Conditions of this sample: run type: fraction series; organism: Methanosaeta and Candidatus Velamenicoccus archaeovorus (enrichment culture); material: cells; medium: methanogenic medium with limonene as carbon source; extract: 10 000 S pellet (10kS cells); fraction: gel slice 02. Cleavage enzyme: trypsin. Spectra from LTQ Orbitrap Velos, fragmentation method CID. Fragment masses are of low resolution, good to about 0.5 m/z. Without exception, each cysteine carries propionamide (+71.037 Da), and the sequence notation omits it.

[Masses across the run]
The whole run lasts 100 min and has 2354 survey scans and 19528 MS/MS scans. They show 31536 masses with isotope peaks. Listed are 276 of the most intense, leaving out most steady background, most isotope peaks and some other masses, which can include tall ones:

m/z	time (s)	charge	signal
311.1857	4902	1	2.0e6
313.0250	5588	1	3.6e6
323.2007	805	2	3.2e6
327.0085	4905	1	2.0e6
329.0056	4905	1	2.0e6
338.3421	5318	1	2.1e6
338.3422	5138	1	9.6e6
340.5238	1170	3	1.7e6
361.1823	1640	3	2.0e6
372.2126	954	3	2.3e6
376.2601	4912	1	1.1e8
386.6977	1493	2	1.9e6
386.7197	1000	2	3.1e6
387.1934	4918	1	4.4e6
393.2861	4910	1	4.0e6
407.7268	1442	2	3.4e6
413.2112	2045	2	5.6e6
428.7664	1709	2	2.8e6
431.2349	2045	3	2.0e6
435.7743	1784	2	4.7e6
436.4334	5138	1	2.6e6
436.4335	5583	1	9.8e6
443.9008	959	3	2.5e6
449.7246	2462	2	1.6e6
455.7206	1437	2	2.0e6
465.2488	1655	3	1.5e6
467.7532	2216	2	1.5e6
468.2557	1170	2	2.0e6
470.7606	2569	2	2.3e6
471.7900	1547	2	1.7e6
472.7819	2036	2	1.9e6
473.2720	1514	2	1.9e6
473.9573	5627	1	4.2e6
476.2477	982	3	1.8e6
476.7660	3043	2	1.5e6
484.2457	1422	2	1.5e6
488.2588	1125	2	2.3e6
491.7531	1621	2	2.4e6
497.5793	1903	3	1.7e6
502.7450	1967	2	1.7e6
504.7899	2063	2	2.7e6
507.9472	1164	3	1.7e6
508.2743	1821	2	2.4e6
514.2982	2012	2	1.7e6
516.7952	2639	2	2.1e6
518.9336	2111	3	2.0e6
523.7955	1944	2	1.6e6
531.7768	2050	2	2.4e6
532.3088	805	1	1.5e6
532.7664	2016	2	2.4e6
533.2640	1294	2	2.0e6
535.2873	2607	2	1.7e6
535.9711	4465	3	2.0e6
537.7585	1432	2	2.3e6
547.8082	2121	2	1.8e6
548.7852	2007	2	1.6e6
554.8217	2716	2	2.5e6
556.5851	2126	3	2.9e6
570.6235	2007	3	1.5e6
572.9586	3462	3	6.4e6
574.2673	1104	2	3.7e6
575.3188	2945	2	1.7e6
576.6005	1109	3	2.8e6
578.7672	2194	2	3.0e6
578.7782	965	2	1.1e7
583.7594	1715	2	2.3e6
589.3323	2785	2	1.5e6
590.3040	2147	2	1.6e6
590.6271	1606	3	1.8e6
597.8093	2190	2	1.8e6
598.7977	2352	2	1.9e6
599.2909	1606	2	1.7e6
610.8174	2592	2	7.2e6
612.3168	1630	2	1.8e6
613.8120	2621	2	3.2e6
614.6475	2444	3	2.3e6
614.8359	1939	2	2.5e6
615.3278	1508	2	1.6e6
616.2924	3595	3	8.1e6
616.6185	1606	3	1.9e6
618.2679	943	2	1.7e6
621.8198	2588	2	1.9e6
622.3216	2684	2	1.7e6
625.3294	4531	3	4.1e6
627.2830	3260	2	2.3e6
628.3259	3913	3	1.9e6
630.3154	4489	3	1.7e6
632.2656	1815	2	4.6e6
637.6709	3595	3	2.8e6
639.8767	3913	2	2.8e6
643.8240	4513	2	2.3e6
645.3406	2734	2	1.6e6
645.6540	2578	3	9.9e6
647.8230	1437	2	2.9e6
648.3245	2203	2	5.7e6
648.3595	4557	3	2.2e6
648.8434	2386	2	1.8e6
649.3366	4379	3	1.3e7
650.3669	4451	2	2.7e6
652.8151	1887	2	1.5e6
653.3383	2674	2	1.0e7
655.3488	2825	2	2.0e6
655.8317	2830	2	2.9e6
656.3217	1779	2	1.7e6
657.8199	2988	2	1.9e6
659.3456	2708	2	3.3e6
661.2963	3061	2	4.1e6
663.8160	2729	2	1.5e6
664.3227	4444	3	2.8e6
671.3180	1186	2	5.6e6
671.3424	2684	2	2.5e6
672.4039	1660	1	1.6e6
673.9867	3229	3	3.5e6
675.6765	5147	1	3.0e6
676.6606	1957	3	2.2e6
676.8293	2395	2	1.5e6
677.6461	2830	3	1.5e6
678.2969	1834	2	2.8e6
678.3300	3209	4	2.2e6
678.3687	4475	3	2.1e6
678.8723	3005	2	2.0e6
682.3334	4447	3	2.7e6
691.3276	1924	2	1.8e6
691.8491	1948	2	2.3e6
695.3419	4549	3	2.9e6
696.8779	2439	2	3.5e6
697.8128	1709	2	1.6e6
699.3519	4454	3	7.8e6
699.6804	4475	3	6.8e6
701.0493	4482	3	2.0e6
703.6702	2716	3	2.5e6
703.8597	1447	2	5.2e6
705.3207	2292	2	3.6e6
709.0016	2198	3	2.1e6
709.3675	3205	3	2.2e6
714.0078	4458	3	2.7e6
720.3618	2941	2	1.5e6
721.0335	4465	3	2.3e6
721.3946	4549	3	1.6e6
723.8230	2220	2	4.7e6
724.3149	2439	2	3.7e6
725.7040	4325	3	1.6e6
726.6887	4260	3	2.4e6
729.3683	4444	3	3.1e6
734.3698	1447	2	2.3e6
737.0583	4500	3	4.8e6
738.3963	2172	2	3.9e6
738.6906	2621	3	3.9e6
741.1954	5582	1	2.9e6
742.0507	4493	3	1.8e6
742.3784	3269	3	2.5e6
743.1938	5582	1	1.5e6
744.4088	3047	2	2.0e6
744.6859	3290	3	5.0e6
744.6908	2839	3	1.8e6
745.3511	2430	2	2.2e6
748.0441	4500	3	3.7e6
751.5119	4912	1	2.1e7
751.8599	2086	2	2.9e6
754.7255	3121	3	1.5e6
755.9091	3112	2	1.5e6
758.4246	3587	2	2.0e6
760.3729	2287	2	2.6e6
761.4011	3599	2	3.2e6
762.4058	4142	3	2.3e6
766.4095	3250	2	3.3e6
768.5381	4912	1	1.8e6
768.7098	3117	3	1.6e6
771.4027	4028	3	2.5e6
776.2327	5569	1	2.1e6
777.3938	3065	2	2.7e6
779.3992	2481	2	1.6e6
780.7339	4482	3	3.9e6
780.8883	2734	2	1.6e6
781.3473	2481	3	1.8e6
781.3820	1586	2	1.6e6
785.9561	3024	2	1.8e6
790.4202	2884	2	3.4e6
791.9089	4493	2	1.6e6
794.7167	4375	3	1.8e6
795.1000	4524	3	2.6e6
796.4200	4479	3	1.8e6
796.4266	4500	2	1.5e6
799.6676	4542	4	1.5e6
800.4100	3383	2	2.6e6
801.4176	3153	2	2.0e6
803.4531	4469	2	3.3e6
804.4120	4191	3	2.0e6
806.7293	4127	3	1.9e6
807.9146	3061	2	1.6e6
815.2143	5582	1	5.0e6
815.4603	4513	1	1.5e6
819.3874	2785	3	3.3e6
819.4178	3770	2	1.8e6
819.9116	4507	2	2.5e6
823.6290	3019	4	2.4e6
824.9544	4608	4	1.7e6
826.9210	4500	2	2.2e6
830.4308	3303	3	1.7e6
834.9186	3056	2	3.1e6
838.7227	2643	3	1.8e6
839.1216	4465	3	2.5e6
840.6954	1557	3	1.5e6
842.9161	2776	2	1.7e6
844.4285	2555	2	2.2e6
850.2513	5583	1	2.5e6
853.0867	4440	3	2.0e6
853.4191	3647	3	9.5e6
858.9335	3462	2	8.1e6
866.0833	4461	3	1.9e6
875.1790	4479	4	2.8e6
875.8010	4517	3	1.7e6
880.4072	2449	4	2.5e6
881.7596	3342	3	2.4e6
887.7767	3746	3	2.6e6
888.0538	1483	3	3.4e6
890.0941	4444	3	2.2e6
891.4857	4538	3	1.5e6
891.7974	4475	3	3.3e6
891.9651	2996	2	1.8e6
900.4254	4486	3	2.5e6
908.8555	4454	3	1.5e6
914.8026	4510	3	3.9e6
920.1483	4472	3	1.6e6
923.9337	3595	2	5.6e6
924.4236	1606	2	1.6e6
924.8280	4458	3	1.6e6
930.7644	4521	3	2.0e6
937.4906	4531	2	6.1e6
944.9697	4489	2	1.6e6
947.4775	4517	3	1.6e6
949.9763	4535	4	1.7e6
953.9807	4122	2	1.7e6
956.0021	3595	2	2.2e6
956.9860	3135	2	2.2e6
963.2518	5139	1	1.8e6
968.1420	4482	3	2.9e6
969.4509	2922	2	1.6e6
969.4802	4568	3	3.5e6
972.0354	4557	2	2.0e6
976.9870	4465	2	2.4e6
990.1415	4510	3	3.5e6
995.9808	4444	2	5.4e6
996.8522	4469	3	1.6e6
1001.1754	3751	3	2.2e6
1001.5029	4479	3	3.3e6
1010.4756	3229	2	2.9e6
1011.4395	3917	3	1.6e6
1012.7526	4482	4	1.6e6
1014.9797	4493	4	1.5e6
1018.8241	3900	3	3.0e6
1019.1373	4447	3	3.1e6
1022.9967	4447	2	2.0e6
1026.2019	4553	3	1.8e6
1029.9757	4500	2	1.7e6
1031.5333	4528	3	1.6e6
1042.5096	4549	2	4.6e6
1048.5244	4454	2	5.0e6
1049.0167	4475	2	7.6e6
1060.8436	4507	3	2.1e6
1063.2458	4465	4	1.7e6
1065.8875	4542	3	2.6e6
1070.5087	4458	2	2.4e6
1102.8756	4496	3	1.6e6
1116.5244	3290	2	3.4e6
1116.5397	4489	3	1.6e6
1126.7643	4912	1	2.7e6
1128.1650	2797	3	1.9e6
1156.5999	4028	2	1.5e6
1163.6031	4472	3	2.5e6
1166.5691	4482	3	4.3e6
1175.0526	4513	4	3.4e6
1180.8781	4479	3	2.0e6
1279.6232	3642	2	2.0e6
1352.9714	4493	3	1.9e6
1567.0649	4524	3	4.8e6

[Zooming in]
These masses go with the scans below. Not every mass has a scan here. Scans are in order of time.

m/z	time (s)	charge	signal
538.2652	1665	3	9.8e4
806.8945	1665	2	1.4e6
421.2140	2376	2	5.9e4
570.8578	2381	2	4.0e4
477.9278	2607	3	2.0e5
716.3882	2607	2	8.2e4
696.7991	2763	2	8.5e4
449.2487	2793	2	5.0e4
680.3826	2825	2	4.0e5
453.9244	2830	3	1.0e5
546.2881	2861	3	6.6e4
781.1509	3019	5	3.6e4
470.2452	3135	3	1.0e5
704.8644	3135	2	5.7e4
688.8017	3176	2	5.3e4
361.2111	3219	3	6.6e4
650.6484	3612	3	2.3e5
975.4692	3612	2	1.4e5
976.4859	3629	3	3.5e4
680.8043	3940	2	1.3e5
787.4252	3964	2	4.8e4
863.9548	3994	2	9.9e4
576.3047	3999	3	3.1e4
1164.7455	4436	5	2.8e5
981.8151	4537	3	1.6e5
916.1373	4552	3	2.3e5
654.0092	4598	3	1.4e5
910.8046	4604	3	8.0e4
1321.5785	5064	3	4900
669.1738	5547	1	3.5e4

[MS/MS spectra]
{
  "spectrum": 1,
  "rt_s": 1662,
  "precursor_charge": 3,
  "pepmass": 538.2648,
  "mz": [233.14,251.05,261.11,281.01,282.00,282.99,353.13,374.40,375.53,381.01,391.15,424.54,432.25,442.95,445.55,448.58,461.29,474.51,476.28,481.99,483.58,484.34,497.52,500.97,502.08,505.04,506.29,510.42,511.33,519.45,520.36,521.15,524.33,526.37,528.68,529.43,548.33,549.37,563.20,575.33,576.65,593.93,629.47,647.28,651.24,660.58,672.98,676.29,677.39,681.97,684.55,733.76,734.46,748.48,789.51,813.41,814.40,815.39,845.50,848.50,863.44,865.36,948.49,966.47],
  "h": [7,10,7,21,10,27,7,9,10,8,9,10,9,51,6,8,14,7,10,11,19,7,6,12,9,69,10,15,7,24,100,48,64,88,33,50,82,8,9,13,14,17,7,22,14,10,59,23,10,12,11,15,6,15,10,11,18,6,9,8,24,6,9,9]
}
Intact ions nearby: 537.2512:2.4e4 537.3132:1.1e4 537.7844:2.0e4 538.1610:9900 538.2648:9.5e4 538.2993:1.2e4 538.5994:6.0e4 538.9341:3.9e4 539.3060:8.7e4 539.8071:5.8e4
Proposed peptide: YSSAGANVDTVSSAGVK
How sure: 99%
Labelled peaks:
y5: 461.29
y6: 548.33
y7: 647.28
y8: 748.48
y9: 863.44
y9^2: 432.25
y10^2: 481.99
y15^2: 681.97
b2: 251.05
b7: 651.24
b9: 865.36
b10: 966.47
b15^2: 684.55
b16^2: 733.76
y15-H2O^2: 672.98
b2-H2O: 233.14
b4-H2O: 391.15
b11-H2O^2: 524.33
y6+i: 549.37

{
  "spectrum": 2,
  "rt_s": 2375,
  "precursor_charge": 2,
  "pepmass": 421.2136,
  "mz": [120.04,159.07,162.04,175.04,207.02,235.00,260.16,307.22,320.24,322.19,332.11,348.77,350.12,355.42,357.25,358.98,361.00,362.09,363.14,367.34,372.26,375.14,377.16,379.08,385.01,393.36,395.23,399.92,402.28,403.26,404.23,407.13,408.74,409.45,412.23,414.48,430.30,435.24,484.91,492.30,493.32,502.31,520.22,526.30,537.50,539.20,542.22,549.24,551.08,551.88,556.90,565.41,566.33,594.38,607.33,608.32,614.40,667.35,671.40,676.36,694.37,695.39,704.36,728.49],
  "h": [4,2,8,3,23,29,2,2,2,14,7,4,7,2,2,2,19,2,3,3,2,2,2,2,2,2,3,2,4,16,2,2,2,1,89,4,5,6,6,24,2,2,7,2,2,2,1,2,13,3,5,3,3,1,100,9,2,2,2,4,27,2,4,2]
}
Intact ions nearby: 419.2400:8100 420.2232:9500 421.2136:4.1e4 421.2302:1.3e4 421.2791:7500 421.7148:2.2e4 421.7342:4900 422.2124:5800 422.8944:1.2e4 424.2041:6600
Proposed peptide: FSDGIFR
How sure: 99%
Labelled peaks:
y1: 175.04
y2: 322.19
y3: 435.24
y4: 492.30
y5: 607.33
y6: 694.37
b2: 235.00
b3: 350.12
b4: 407.13
b5: 520.22
b6: 667.35
y6-H2O: 676.36
b3-H2O: 332.11
b5-H2O: 502.31
a2: 207.02
precursor-H2O^2: 412.23
y4+i: 493.32
y5+i: 608.32
y6+i: 695.39

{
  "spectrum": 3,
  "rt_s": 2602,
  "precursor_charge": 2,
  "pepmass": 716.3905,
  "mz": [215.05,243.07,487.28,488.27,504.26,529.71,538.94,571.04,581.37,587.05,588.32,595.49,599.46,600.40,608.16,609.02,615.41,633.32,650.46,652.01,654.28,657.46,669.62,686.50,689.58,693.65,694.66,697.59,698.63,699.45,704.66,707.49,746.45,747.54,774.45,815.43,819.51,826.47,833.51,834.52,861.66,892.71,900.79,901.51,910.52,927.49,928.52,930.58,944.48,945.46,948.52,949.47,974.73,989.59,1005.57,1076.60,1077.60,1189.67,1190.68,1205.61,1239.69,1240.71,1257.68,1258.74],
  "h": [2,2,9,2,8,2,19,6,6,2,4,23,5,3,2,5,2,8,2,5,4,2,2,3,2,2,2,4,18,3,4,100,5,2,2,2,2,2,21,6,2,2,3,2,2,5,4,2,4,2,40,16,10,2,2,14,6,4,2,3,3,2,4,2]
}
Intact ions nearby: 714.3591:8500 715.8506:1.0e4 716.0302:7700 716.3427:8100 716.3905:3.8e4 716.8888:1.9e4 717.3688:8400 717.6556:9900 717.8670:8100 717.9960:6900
Proposed peptide: EIIKDSIETIDR
How sure: 99%
Labelled peaks:
y4: 504.26
y5: 633.32
y6: 746.45
y7: 833.51
y8: 948.52
y9: 1076.60
y9^2: 538.94
y10: 1189.67
y10^2: 595.49
y11^2: 652.01
b5: 599.46
b6: 686.50
b8: 928.52
b11: 1257.68
y4-NH3: 487.28
y5-H2O: 615.41
y7-H2O: 815.43
y8-H2O: 930.58
b5-H2O: 581.37
b8-H2O: 910.52
b11-H2O: 1239.69
precursor-H2O^2: 707.49
y4-NH3+i: 488.27
y6+i: 747.54
y7+i: 834.52
y8+i: 949.47
y9+i: 1077.60
y10+i: 1190.68
b11+i: 1258.74

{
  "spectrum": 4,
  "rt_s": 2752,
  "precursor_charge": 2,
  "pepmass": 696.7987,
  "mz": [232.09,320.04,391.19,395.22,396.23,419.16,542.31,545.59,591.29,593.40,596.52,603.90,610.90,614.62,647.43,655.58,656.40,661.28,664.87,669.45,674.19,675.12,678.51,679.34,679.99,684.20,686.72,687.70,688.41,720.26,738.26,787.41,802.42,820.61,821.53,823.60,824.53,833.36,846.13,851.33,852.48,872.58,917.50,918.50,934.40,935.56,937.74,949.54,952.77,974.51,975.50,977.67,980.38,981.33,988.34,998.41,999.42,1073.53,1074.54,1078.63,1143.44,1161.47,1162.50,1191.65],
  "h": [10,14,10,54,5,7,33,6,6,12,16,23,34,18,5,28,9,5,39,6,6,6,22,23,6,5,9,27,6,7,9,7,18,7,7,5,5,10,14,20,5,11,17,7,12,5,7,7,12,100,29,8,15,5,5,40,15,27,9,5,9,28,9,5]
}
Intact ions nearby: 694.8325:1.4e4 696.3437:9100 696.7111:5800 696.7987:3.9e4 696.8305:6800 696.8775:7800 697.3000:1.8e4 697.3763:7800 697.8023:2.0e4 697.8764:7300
Proposed peptide: GDM(ox)VGDM(ox)LFYGR
How sure: 99%
Labelled peaks:
y2: 232.09
y3: 395.22
y4: 542.31
y6: 802.42
y7: 917.50
y8: 974.51
y9: 1073.53
y10^2: 610.90
b3: 320.04
b4: 419.16
b6: 591.29
b7: 738.26
b8: 851.33
b9: 998.41
b10: 1161.47
b7-H2O: 720.26
b8-H2O: 833.36
b9-H2O: 980.38
b10-H2O: 1143.44
a4: 391.19
precursor-H2O^2: 687.70
y3+i: 396.23
b8+i: 852.48
y7+i: 918.50
y8+i: 975.50
b9-H2O+i: 981.33
b9+i: 999.42
y9+i: 1074.54
b10+i: 1162.50

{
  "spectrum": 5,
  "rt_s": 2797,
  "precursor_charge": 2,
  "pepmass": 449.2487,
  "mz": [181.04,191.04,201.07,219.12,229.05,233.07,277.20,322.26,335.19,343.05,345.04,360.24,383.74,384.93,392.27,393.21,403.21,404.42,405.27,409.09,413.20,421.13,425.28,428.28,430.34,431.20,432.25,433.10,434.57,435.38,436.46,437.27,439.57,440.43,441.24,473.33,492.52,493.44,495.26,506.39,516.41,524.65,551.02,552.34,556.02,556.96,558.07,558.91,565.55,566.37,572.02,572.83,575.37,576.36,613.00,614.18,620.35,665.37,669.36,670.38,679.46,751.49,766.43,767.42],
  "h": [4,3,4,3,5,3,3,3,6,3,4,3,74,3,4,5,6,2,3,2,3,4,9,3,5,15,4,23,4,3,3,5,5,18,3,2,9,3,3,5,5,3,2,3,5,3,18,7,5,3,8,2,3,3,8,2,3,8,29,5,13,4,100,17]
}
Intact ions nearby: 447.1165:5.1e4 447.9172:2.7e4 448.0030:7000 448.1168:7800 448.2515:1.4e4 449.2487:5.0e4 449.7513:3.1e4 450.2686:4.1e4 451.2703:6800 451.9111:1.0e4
Proposed peptide: MPYIFVK
How sure: 95%
Labelled peaks:
y3: 393.21
y4: 506.39
y5: 669.36
y6: 766.43
y6^2: 383.74
b3: 392.27
b6: 751.49
a2: 201.07
precursor-H2O^2: 440.43
y5+i: 670.38
y6+i: 767.42

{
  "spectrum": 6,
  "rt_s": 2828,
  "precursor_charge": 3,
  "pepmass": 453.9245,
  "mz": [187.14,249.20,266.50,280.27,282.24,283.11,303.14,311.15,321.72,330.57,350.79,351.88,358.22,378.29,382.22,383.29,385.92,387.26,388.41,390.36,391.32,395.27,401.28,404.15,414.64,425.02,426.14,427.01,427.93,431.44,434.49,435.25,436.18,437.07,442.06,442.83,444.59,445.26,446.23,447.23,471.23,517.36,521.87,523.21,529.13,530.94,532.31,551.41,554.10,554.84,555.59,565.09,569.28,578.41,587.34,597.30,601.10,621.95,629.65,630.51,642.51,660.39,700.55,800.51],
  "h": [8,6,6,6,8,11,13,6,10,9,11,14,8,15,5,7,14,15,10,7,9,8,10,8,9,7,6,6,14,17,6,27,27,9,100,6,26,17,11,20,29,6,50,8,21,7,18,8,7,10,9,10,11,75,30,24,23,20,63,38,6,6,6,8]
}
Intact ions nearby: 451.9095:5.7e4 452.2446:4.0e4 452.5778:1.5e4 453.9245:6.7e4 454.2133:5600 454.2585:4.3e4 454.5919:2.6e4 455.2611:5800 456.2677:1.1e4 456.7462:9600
Proposed peptide: VSITSVLQTQAGR
How sure: 99%
Labelled peaks:
y3: 303.14
y4: 431.44
y5: 532.31
y6: 660.39
y6^2: 330.57
y7^2: 387.26
y10^2: 530.94
b2: 187.14
b4: 401.28
b7: 700.55
b7^2: 350.79
b11^2: 565.09
y10-H2O^2: 521.87
y11-H2O^2: 578.41
b3-H2O: 282.24
b4-H2O: 383.29
b6 or y11^2: 587.34

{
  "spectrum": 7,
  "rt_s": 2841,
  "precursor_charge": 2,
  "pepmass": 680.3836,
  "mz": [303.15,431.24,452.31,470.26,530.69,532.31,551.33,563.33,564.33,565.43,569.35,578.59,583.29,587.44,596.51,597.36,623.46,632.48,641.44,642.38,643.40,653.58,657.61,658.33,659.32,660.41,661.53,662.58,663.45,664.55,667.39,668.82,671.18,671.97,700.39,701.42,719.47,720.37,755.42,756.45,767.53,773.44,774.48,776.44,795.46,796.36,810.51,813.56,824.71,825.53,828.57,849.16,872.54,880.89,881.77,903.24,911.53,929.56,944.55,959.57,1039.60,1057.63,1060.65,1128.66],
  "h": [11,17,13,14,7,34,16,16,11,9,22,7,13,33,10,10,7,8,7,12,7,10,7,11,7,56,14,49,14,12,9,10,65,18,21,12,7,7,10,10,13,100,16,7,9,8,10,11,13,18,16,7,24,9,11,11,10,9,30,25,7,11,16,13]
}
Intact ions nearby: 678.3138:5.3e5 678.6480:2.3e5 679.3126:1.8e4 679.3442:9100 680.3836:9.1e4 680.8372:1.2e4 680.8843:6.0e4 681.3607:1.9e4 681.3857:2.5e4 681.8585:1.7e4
The same neutral mass as scan 6, in a different charge state and at about the same time. Shared peaks include that scan's b7, y3, y4, y5, y6 and y10^2.
Proposed peptide: VSITSVLQTQAGR
How sure: 99%
Labelled peaks:
y3: 303.15
y4: 431.24
y5: 532.31
y6: 660.41
y7: 773.44
y8: 872.54
y9: 959.57
y10: 1060.65
y10^2: 530.69
b7: 700.39
b8: 828.57
b9: 929.56
b10: 1057.63
b11: 1128.66
y6-H2O: 642.38
y7-H2O: 755.42
y11-H2O^2: 578.59
b5-H2O: 470.26
b6-H2O: 569.35
b8-H2O: 810.51
b9-H2O: 911.53
b10-H2O: 1039.60
b6 or y11^2: 587.44
precursor-H2O^2: 671.18
y6+i: 661.53
b7+i: 701.42
y7+i: 774.48

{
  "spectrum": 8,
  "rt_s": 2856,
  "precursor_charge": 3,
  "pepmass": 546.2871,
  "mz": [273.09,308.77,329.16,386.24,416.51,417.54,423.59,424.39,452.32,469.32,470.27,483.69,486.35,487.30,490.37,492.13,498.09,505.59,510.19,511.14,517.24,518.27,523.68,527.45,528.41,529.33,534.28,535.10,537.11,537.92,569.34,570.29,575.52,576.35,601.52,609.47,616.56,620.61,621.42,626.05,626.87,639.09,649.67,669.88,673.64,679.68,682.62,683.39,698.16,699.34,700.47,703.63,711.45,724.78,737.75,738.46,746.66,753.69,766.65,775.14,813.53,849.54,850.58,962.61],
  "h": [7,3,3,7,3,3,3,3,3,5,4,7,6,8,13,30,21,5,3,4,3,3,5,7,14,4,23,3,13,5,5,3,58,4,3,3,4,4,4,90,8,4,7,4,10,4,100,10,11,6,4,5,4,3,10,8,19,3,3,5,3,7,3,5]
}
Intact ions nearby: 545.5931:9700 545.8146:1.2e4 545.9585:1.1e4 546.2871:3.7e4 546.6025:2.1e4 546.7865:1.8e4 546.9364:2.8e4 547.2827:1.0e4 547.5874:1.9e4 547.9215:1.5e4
Proposed peptide: SGQLTGIFTDGDLRR as its M+1 isotope
How sure: 99%
Labelled peaks:
y8^2: 490.37
y10^2: 575.52
y11^2: 626.05
y12^2: 682.62
y13^2: 746.66
y13^3: 498.09
b3: 273.09
b4: 386.24
b5: 487.30
y12-H2O^2: 673.64
y13-H2O^3: 492.13
b5-H2O: 469.32
y13-H2O^2 or y13-NH3^2: 737.75

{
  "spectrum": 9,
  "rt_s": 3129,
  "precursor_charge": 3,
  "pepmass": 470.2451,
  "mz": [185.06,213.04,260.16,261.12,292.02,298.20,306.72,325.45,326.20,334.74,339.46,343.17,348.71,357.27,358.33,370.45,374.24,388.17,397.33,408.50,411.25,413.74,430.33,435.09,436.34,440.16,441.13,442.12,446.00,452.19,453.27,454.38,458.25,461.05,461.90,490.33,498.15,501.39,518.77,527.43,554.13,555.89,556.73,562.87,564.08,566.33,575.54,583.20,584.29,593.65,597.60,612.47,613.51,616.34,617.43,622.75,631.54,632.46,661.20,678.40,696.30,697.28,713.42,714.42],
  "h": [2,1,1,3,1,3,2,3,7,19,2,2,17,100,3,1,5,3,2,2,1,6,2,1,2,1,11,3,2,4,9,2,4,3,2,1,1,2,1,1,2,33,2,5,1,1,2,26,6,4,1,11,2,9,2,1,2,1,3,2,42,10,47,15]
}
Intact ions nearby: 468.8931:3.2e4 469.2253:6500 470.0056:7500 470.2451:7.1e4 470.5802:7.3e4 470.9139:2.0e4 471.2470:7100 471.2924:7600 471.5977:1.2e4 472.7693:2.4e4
Proposed peptide: HSWGDLPDAGLIK
How sure: 99%
Labelled peaks:
y4: 430.33
y5: 501.39
y6: 616.34
y7: 713.42
y7^2: 357.27
y8^2: 413.74
b5: 583.20
b6: 696.30
b7^2: 397.33
b5+i: 584.29
y6+i: 617.43
b6+i: 697.28
y7+i: 714.42

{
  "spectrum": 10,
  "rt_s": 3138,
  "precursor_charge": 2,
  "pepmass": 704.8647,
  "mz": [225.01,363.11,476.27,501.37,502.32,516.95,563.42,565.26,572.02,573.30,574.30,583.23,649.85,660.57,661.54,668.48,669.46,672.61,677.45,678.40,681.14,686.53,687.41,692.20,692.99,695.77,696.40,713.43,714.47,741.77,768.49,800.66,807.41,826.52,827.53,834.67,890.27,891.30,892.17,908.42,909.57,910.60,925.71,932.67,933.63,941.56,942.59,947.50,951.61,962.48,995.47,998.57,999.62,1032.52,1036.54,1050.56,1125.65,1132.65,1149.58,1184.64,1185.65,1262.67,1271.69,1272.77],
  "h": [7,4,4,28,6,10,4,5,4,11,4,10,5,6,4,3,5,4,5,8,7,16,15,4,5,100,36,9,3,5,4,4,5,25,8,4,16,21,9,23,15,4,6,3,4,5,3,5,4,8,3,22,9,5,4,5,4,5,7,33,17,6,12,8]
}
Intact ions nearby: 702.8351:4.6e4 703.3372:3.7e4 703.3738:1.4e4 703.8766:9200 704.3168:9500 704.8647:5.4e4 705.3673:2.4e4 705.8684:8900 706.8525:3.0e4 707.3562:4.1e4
Same neutral mass as scan 9, in a different charge state and at about the same time. Recurring here: scan 9's b5, y5 and y7.
Proposed peptide: HSWGDLPDAGLIK
How sure: 99%
Labelled peaks:
y5: 501.37
y7: 713.43
y8: 826.52
y9: 941.56
y10: 998.57
y11: 1184.64
y12: 1271.69
b2: 225.01
b5: 583.23
b8: 908.42
b10: 1036.54
b11: 1149.58
b12: 1262.67
b5-H2O: 565.26
b6-H2O: 678.40
b8-H2O: 890.27
precursor-H2O^2: 695.77
y5+i: 502.32
y7+i: 714.47
y8+i: 827.53
b8+i: 909.57
y9+i: 942.59
y10+i: 999.62
y11+i: 1185.65
y12+i: 1272.77

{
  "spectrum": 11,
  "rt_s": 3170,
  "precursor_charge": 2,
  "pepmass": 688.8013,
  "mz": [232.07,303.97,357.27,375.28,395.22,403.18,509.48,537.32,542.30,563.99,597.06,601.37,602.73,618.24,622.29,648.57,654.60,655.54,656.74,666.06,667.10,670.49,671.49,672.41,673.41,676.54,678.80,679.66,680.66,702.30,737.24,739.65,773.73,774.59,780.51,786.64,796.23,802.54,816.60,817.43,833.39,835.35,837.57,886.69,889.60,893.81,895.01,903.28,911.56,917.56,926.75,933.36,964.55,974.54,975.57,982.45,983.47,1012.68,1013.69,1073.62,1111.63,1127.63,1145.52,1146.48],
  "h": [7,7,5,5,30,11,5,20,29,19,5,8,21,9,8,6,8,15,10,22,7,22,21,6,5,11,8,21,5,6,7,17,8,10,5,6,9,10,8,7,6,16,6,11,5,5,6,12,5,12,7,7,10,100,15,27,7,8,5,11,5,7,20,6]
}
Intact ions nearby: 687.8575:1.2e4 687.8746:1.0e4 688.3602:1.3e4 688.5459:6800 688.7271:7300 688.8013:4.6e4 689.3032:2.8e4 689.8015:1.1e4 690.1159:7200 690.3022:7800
Against scan 4, the neutral mass is about 15.99 Da lighter. Recurring here: that scan's y2, y3, y4, y6, y7, y8 and y9. Shifted by that mass, divided by the ion's charge: that scan's b4 to 403.18, b8 to 835.35, b9 to 982.45, b10 to 1145.52, y10^2 to 602.73.
Proposed peptide: GDMVGDM(ox)LFYGR
How sure: 99%
Labelled peaks:
y2: 232.07
y3: 395.22
y4: 542.30
y5: 655.54
y6: 802.54
y7: 917.56
y8: 974.54
y9: 1073.62
y9^2: 537.32
y10^2: 602.73
b4: 403.18
b8: 835.35
b9: 982.45
b10: 1145.52
b10-H2O: 1127.63
a4: 375.28
precursor-H2O^2: 679.66
y8+i: 975.57
b9+i: 983.47
b10+i: 1146.48

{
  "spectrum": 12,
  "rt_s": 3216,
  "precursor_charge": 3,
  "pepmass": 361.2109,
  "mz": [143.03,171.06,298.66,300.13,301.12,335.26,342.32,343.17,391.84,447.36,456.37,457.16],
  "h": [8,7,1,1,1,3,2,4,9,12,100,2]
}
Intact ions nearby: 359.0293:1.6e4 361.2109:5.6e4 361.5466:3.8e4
Proposed peptide: GLEILHMIR
How sure: 90%
Labelled peaks:
y5^2: 335.26
y6^2: 391.84
y7^2: 456.37
b2: 171.06
y7-H2O^2: 447.36
a2: 143.03

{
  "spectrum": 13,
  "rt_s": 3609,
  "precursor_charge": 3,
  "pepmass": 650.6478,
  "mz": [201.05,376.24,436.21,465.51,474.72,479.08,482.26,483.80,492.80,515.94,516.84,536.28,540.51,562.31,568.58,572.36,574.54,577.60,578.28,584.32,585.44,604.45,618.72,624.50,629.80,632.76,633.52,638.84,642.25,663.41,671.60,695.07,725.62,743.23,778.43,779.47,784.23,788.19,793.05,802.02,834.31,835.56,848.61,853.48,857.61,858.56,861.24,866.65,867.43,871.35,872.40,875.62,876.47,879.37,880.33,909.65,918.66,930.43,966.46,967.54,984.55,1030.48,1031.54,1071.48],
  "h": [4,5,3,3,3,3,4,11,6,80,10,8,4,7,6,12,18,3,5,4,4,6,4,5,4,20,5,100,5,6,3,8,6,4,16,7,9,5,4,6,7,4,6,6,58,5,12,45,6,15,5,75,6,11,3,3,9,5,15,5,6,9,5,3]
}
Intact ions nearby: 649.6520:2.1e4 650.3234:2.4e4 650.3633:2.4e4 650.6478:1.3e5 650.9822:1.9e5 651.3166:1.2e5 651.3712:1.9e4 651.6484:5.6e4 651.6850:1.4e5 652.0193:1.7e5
Proposed peptide: TVFMTYQISTDTWTQK
How sure: 99%
Labelled peaks:
y3: 376.24
y5: 663.41
y6: 778.43
y7: 879.37
y8: 966.46
y9^2: 540.51
y10^2: 604.45
y13^2: 802.02
y14^2: 875.62
b2: 201.05
b6: 743.23
b7: 871.35
b8: 984.55
b8^2: 492.80
b9: 1071.48
b9^2: 536.28
b12^2: 695.07
y14-H2O^2: 866.65
b7-H2O: 853.48
y8^2 or b8-H2O^2: 483.80
y6+i: 779.47
b7+i: 872.40
y7+i: 880.33
y8+i: 967.54

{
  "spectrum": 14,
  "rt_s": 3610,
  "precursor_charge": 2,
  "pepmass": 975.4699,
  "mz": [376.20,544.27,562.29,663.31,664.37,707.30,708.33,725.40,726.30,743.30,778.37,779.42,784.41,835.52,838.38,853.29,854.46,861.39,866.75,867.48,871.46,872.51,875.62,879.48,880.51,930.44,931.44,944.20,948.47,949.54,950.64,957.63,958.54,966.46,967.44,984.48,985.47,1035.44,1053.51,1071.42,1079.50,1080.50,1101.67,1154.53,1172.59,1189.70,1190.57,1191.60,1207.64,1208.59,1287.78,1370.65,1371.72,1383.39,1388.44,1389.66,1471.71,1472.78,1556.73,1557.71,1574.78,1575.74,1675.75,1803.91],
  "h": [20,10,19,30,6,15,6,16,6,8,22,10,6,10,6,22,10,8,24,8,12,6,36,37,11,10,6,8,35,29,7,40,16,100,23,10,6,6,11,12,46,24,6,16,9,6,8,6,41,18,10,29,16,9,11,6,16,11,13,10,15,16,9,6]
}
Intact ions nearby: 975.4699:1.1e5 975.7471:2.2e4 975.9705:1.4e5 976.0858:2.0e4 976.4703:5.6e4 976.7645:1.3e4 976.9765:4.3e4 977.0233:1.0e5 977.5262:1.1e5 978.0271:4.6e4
The same neutral mass as scan 13, at another charge and at about the same time. Shared peaks include that scan's b7, b8, b9, y3, y5, y6, y7 and y14^2.
Proposed peptide: TVFMTYQISTDTWTQK
How sure: 99%
Labelled peaks:
y3: 376.20
y5: 663.31
y6: 778.37
y7: 879.48
y9: 1079.50
y10: 1207.64
y12: 1471.71
y14^2: 875.62
b6: 743.30
b7: 871.46
b8: 984.48
b9: 1071.42
b10: 1172.59
b13: 1574.78
b14: 1675.75
b15: 1803.91
y4-H2O: 544.27
y7-H2O: 861.39
y8-H2O: 948.47
y10-H2O: 1189.70
y10-NH3: 1190.57
b6-H2O: 725.40
b7-H2O: 853.29
b9-H2O: 1053.51
b10-H2O: 1154.53
b13-H2O: 1556.73
y4 or b5-H2O: 562.29
y11 or b12-H2O: 1370.65
y5+i: 664.37
y6+i: 779.42
b7+i: 872.51
y7+i: 880.51
b8+i: 985.47
y9+i: 1080.50
y10-NH3+i: 1191.60
y10+i: 1208.59
y12+i: 1472.78
b13+i: 1575.74

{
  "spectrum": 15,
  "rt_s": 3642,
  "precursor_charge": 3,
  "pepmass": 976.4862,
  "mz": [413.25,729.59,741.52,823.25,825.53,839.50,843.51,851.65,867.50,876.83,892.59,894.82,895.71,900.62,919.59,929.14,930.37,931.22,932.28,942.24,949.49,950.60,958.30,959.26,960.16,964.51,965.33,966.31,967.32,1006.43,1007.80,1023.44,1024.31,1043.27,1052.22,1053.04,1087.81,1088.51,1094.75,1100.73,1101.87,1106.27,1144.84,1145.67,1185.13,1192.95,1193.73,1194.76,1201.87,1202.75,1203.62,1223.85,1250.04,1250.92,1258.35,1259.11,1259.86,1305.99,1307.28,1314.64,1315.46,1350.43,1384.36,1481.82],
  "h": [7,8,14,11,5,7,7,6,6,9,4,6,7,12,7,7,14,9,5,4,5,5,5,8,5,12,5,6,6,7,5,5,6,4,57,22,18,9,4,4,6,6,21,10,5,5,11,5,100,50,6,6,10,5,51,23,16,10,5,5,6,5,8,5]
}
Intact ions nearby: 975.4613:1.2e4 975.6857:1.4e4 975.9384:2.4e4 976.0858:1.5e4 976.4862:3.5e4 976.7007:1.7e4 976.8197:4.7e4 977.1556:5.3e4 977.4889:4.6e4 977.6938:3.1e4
Proposed peptide: IDALINNAGVSSQYPFHEQPLEDIEK
How sure: 99%
Labelled peaks:
y7: 843.51
y9: 1100.73
y12: 1481.82
y12^2: 741.52
y13^2: 823.25
y15^2: 930.37
y17^2: 1023.44
y18^2: 1052.22
y19^2: 1087.81
y20^2: 1144.84
y21^2: 1201.87
y22^2: 1258.35
y23^2: 1314.64
y23^3: 876.83
y24^2: 1350.43
y24^3: 900.62
b4: 413.25
b10-NH3: 964.51
y23-H2O^2 or y23-NH3^2: 1305.99
b10-NH3+i: 965.33

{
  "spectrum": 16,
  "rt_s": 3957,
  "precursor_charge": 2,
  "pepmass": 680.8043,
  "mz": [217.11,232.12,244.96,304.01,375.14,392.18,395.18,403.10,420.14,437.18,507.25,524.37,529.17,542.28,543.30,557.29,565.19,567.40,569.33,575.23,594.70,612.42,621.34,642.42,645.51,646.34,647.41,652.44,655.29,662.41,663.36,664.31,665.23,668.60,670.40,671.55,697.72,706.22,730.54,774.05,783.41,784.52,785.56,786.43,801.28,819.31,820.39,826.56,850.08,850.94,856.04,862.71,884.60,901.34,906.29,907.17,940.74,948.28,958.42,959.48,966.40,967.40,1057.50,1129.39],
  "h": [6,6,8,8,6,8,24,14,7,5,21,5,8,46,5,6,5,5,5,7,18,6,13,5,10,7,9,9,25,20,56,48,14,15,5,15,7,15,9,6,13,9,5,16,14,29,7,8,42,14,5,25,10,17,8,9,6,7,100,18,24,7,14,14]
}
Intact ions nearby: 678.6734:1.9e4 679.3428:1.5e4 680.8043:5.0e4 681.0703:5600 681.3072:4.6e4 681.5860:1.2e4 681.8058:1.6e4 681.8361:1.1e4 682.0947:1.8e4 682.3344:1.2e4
Compared with scan 11, the neutral mass is about 15.99 Da lighter. Recurring here: that scan's b4, y2, y3, y4 and y5. Moved by the same mass: scan 11's b8 to 819.31, b9 to 966.40, b10 to 1129.39, y6 to 786.43, y7 to 901.34.
Proposed peptide: GDMVGDMLFYGR
How sure: 99%
Labelled peaks:
y2: 232.12
y3: 395.18
y4: 542.28
y5: 655.29
y6: 786.43
y7: 901.34
y8: 958.42
y9: 1057.50
y9^2: 529.17
y10^2: 594.70
y11^2: 652.44
b3: 304.01
b4: 403.10
b6: 575.23
b7: 706.22
b8: 819.31
b9: 966.40
b10: 1129.39
b6-H2O: 557.29
b8-H2O: 801.28
b9-H2O: 948.28
a4: 375.14
y4+i: 543.30
b8+i: 820.39
y8+i: 959.48
b9+i: 967.40

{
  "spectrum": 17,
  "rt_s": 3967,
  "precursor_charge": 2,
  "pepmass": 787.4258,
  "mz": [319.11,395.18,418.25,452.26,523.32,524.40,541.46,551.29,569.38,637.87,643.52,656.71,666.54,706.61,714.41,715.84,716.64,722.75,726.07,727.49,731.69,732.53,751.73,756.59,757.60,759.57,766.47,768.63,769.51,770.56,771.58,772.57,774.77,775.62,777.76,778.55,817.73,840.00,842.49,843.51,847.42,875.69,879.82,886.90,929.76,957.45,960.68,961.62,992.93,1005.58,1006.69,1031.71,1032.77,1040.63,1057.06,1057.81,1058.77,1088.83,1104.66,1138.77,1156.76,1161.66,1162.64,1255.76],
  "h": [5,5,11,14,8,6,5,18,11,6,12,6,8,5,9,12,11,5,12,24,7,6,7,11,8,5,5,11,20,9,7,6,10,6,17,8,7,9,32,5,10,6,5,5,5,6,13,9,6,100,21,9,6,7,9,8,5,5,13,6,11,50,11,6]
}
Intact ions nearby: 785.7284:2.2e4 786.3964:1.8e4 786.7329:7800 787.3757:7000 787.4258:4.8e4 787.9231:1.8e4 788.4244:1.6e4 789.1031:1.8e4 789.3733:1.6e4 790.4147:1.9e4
Proposed peptide: ELGLGVYDPLVVDGK
How sure: 99%
Labelled peaks:
y3: 319.11
y4: 418.25
y7: 727.49
y8: 842.49
y9: 1005.58
y10: 1104.66
y11: 1161.66
y12^2: 637.87
y13^2: 666.54
b6: 569.38
b8: 847.42
b11: 1156.76
b12: 1255.76
b4-H2O: 395.18
b5-H2O: 452.26
b6-H2O: 551.29
b7-H2O: 714.41
b11-H2O: 1138.77
a6: 541.46
y8+i: 843.51
y9+i: 1006.69
y11+i: 1162.64

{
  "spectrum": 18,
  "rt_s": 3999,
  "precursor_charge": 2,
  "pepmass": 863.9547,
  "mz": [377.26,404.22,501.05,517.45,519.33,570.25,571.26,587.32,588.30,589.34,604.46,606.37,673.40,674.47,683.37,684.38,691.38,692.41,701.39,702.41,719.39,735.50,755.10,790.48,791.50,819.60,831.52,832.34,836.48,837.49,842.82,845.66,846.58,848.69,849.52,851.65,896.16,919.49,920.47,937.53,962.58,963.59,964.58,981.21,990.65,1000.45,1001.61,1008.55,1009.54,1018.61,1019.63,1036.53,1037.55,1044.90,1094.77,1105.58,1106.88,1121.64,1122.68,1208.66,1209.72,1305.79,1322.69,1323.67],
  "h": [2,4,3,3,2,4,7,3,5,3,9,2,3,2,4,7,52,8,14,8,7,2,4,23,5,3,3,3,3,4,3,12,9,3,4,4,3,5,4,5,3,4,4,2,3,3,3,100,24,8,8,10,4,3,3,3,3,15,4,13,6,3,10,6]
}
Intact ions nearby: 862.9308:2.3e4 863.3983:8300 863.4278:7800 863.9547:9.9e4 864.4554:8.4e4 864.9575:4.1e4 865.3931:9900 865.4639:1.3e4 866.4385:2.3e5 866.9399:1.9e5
Proposed peptide: LSGFNSIFAVSSIDAAK
How sure: 99%
Labelled peaks:
y4: 404.22
y5: 517.45
y6: 604.46
y7: 691.38
y8: 790.48
y10: 1008.55
y11: 1121.64
y12: 1208.66
y13: 1322.69
b5: 519.33
b6: 606.37
b7: 719.39
b9: 937.53
b10: 1036.53
b13: 1323.67
y6-NH3: 587.32
y7-H2O: 673.40
b6-H2O: 588.30
b7-H2O: 701.39
b8-NH3: 849.52
b9-H2O: 919.49
b10-H2O: 1018.61
b10-NH3: 1019.63
b11-H2O: 1105.58
a4: 377.26
y7+i: 692.41
y8+i: 791.50
y10+i: 1009.54
b10+i: 1037.55
y11+i: 1122.68
y12+i: 1209.72

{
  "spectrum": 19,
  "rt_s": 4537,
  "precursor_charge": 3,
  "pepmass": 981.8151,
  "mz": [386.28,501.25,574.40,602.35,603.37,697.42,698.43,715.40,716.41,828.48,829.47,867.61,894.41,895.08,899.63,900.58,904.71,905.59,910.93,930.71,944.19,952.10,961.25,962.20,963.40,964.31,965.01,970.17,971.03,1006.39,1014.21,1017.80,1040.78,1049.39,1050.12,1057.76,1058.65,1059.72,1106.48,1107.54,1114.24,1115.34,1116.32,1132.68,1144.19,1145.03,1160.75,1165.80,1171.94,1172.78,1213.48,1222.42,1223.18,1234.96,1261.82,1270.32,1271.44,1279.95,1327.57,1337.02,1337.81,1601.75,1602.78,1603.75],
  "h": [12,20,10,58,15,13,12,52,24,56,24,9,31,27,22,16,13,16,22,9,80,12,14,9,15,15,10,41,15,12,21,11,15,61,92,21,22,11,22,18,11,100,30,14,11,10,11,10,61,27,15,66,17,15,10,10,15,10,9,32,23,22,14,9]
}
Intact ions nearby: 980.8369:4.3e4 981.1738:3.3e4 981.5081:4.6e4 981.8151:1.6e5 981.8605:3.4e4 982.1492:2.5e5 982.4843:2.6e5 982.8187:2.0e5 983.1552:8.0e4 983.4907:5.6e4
Proposed peptide: VLFDGMTQNTPYAYWVASALLTDNPR
How sure: 90%
Labelled peaks:
y3: 386.28
y4: 501.25
y5: 602.35
y6: 715.40
y7: 828.48
y8: 899.63
b9: 1006.39
b14: 1601.75
b15^2: 894.41
b16^2: 944.19
b19^2: 1058.65
b20^2: 1115.34
b21^2: 1171.94
b22^2: 1222.42
b23^2: 1279.95
b24^2: 1337.02
y6-H2O: 697.42
b18-H2O^2: 1014.21
b19-H2O^2: 1049.39
y5+i: 603.37
y6+i: 716.41
y7+i: 829.47
y8+i: 900.58
b14+i: 1602.78

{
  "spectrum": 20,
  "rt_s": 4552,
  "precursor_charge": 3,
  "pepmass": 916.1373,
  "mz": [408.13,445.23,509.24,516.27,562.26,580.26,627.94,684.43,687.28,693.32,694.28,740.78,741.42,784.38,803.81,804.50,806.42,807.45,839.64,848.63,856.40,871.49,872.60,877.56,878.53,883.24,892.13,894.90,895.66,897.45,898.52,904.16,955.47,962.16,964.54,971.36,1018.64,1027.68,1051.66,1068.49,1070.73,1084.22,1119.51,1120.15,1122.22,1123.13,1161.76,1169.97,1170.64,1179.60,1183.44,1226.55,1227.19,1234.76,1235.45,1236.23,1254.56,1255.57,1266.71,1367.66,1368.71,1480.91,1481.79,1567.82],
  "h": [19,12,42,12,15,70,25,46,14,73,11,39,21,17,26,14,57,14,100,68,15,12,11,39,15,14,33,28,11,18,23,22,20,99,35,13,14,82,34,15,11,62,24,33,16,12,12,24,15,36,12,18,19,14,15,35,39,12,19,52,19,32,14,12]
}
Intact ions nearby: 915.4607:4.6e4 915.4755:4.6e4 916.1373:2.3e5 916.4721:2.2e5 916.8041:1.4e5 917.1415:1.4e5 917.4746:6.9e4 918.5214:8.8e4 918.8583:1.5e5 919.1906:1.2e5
Proposed peptide: IYGGSQSYVLDAILSGASSALLATM(ox)GGK
How sure: 99%
Labelled peaks:
y4: 408.13
y5: 509.24
y6: 580.26
y8: 806.42
y9: 877.56
y10: 964.54
y11: 1051.66
y13: 1179.60
y14: 1266.71
b8: 856.40
b9: 955.47
b10: 1068.49
b11: 1183.44
b12: 1254.56
b12^2: 627.94
b13: 1367.66
b14: 1480.91
b14^2: 740.78
b15: 1567.82
b15^2: 784.38
b17^2: 848.63
b18^2: 892.13
b20^2: 971.36
b22^2: 1084.22
b23^2: 1119.51
b20-H2O^2: 962.16
b25-H2O^2: 1234.76
y6-H2O or y12^2: 562.26
y7 or b7: 693.32
b17-H2O^2 or y18^2: 839.64
b21-H2O^2 or y21-H2O^2: 1018.64
y21^2 or b21^2: 1027.68
y8+i: 807.45
y9+i: 878.53
b12+i: 1255.57
b13+i: 1368.71
b14+i: 1481.79

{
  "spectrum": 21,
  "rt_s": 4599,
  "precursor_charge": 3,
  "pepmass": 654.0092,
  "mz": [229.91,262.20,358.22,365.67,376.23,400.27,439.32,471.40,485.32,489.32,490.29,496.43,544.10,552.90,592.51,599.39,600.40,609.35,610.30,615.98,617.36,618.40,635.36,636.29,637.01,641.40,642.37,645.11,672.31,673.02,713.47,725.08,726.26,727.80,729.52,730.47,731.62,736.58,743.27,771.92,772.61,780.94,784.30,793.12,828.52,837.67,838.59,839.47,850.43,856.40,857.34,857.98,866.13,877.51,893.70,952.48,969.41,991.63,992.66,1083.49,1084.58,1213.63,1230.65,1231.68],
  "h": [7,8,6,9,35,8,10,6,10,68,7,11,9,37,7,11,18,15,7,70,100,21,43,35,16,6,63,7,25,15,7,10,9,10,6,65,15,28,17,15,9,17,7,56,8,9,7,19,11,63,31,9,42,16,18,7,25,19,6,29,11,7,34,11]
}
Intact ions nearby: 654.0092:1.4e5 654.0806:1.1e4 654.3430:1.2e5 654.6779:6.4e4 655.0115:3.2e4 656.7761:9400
Proposed peptide: NDGLDDLILNFLQLNSR
How sure: 99%
Labelled peaks:
y2: 262.20
y3: 376.23
y4: 489.32
y5: 617.36
y6: 730.47
y6^2: 365.67
y7: 877.51
y7^2: 439.32
y8: 991.63
y8^2: 496.43
y9^2: 552.90
y10^2: 609.35
y13^2: 780.94
y14^2: 837.67
y15^2: 866.13
b4: 400.27
b7: 743.27
b8: 856.40
b9: 969.41
b9^2: 485.32
b10: 1083.49
b11: 1230.65
b11^2: 615.98
b12^2: 672.31
b13^2: 736.58
b14^2: 793.12
b15^2: 850.43
b16^2: 893.70
y3-H2O: 358.22
y4-H2O: 471.40
y5-H2O: 599.39
y6-NH3: 713.47
y13-H2O^2: 771.92
b9-NH3: 952.48
b11-NH3: 1213.63
y10-H2O^2 or y5-NH3: 600.40
y4+i: 490.29
y5+i: 618.40
y6+i: 731.62
b8+i: 857.34
y8+i: 992.66
b10+i: 1084.58
b11+i: 1231.68

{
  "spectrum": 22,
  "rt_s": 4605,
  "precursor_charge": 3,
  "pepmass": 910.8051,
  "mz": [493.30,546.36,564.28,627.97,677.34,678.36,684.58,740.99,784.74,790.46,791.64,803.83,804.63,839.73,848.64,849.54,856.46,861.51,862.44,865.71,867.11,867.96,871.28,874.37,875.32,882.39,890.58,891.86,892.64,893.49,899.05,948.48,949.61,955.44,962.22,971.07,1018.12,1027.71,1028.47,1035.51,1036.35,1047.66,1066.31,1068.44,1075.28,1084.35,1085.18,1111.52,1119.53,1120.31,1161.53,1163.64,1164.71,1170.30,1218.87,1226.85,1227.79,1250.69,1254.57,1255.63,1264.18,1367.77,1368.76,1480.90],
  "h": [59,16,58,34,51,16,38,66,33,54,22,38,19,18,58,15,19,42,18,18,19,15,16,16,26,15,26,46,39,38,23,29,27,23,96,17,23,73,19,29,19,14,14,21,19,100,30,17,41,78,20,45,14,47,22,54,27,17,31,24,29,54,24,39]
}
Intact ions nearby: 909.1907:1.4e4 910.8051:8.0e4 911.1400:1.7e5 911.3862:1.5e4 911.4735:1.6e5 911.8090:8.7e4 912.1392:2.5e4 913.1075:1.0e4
Relative to scan 20, this peptide measures about 16.00 Da lighter. Recurring here: that scan's b14, b14^2, b15^2, b17^2, b18^2, b20^2, b22^2 and b23^2. Shifted by that mass: scan 20's y5 to 493.30, y6 to 564.28, y8 to 790.46, y9 to 861.51, y10 to 948.48.
Proposed peptide: IYGGSQSYVLDAILSGASSALLATMGGK
How sure: 99%
Labelled peaks:
y5: 493.30
y6: 564.28
y7: 677.34
y8: 790.46
y9: 861.51
y10: 948.48
y11: 1035.51
y13: 1163.64
y14: 1250.69
b8: 856.46
b9: 955.44
b10: 1068.44
b12: 1254.57
b13: 1367.77
b14: 1480.90
b14^2: 740.99
b15^2: 784.74
b17^2: 848.64
b18^2: 891.86
b20^2: 971.07
b21^2: 1027.71
b22^2: 1084.35
b23^2: 1119.53
b24^2: 1170.30
b26^2: 1264.18
y6-H2O: 546.36
b20-H2O^2: 962.22
b22-H2O^2: 1075.28
b25-H2O^2: 1226.85
y7+i: 678.36
y8+i: 791.64
y9+i: 862.44
y11+i: 1036.35
y13+i: 1164.71
b12+i: 1255.63
b13+i: 1368.76

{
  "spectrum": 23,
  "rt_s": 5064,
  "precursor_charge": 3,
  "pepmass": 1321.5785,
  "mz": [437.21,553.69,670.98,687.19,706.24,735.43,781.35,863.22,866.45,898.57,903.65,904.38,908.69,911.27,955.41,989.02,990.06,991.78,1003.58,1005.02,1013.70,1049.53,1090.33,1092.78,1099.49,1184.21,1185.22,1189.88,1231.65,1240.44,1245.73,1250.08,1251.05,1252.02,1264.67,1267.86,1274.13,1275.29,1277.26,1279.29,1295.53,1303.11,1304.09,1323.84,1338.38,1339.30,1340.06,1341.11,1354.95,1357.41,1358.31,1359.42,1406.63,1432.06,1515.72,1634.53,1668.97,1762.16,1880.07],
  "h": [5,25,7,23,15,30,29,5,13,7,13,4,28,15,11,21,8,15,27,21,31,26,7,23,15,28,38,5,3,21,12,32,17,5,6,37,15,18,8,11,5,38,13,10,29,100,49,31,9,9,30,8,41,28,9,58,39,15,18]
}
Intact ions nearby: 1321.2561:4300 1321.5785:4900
Proposed peptide: not identified

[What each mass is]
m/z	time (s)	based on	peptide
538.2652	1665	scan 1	YSSAGANVDTVSSAGVK
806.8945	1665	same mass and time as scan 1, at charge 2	YSSAGANVDTVSSAGVK
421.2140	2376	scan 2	FSDGIFR
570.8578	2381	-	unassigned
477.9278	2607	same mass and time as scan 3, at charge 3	EIIKDSIETIDR
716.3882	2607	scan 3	EIIKDSIETIDR
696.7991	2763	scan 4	GDM(ox)VGDM(ox)LFYGR
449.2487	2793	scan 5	MPYIFVK
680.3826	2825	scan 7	VSITSVLQTQAGR
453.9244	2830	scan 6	VSITSVLQTQAGR
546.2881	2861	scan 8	SGQLTGIFTDGDLRR as its M+1 isotope
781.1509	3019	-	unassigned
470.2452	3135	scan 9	HSWGDLPDAGLIK
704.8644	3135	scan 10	HSWGDLPDAGLIK
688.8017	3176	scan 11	GDMVGDM(ox)LFYGR
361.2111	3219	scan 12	GLEILHMIR
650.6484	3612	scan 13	TVFMTYQISTDTWTQK
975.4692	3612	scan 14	TVFMTYQISTDTWTQK
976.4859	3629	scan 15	IDALINNAGVSSQYPFHEQPLEDIEK
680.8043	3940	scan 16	GDMVGDMLFYGR
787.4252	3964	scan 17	ELGLGVYDPLVVDGK
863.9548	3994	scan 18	LSGFNSIFAVSSIDAAK
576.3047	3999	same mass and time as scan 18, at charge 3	LSGFNSIFAVSSIDAAK
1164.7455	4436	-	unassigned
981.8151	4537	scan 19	VLFDGMTQNTPYAYWVASALLTDNPR
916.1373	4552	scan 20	IYGGSQSYVLDAILSGASSALLATM(ox)GGK
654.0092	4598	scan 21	NDGLDDLILNFLQLNSR
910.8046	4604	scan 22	IYGGSQSYVLDAILSGASSALLATMGGK
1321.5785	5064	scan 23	unassigned
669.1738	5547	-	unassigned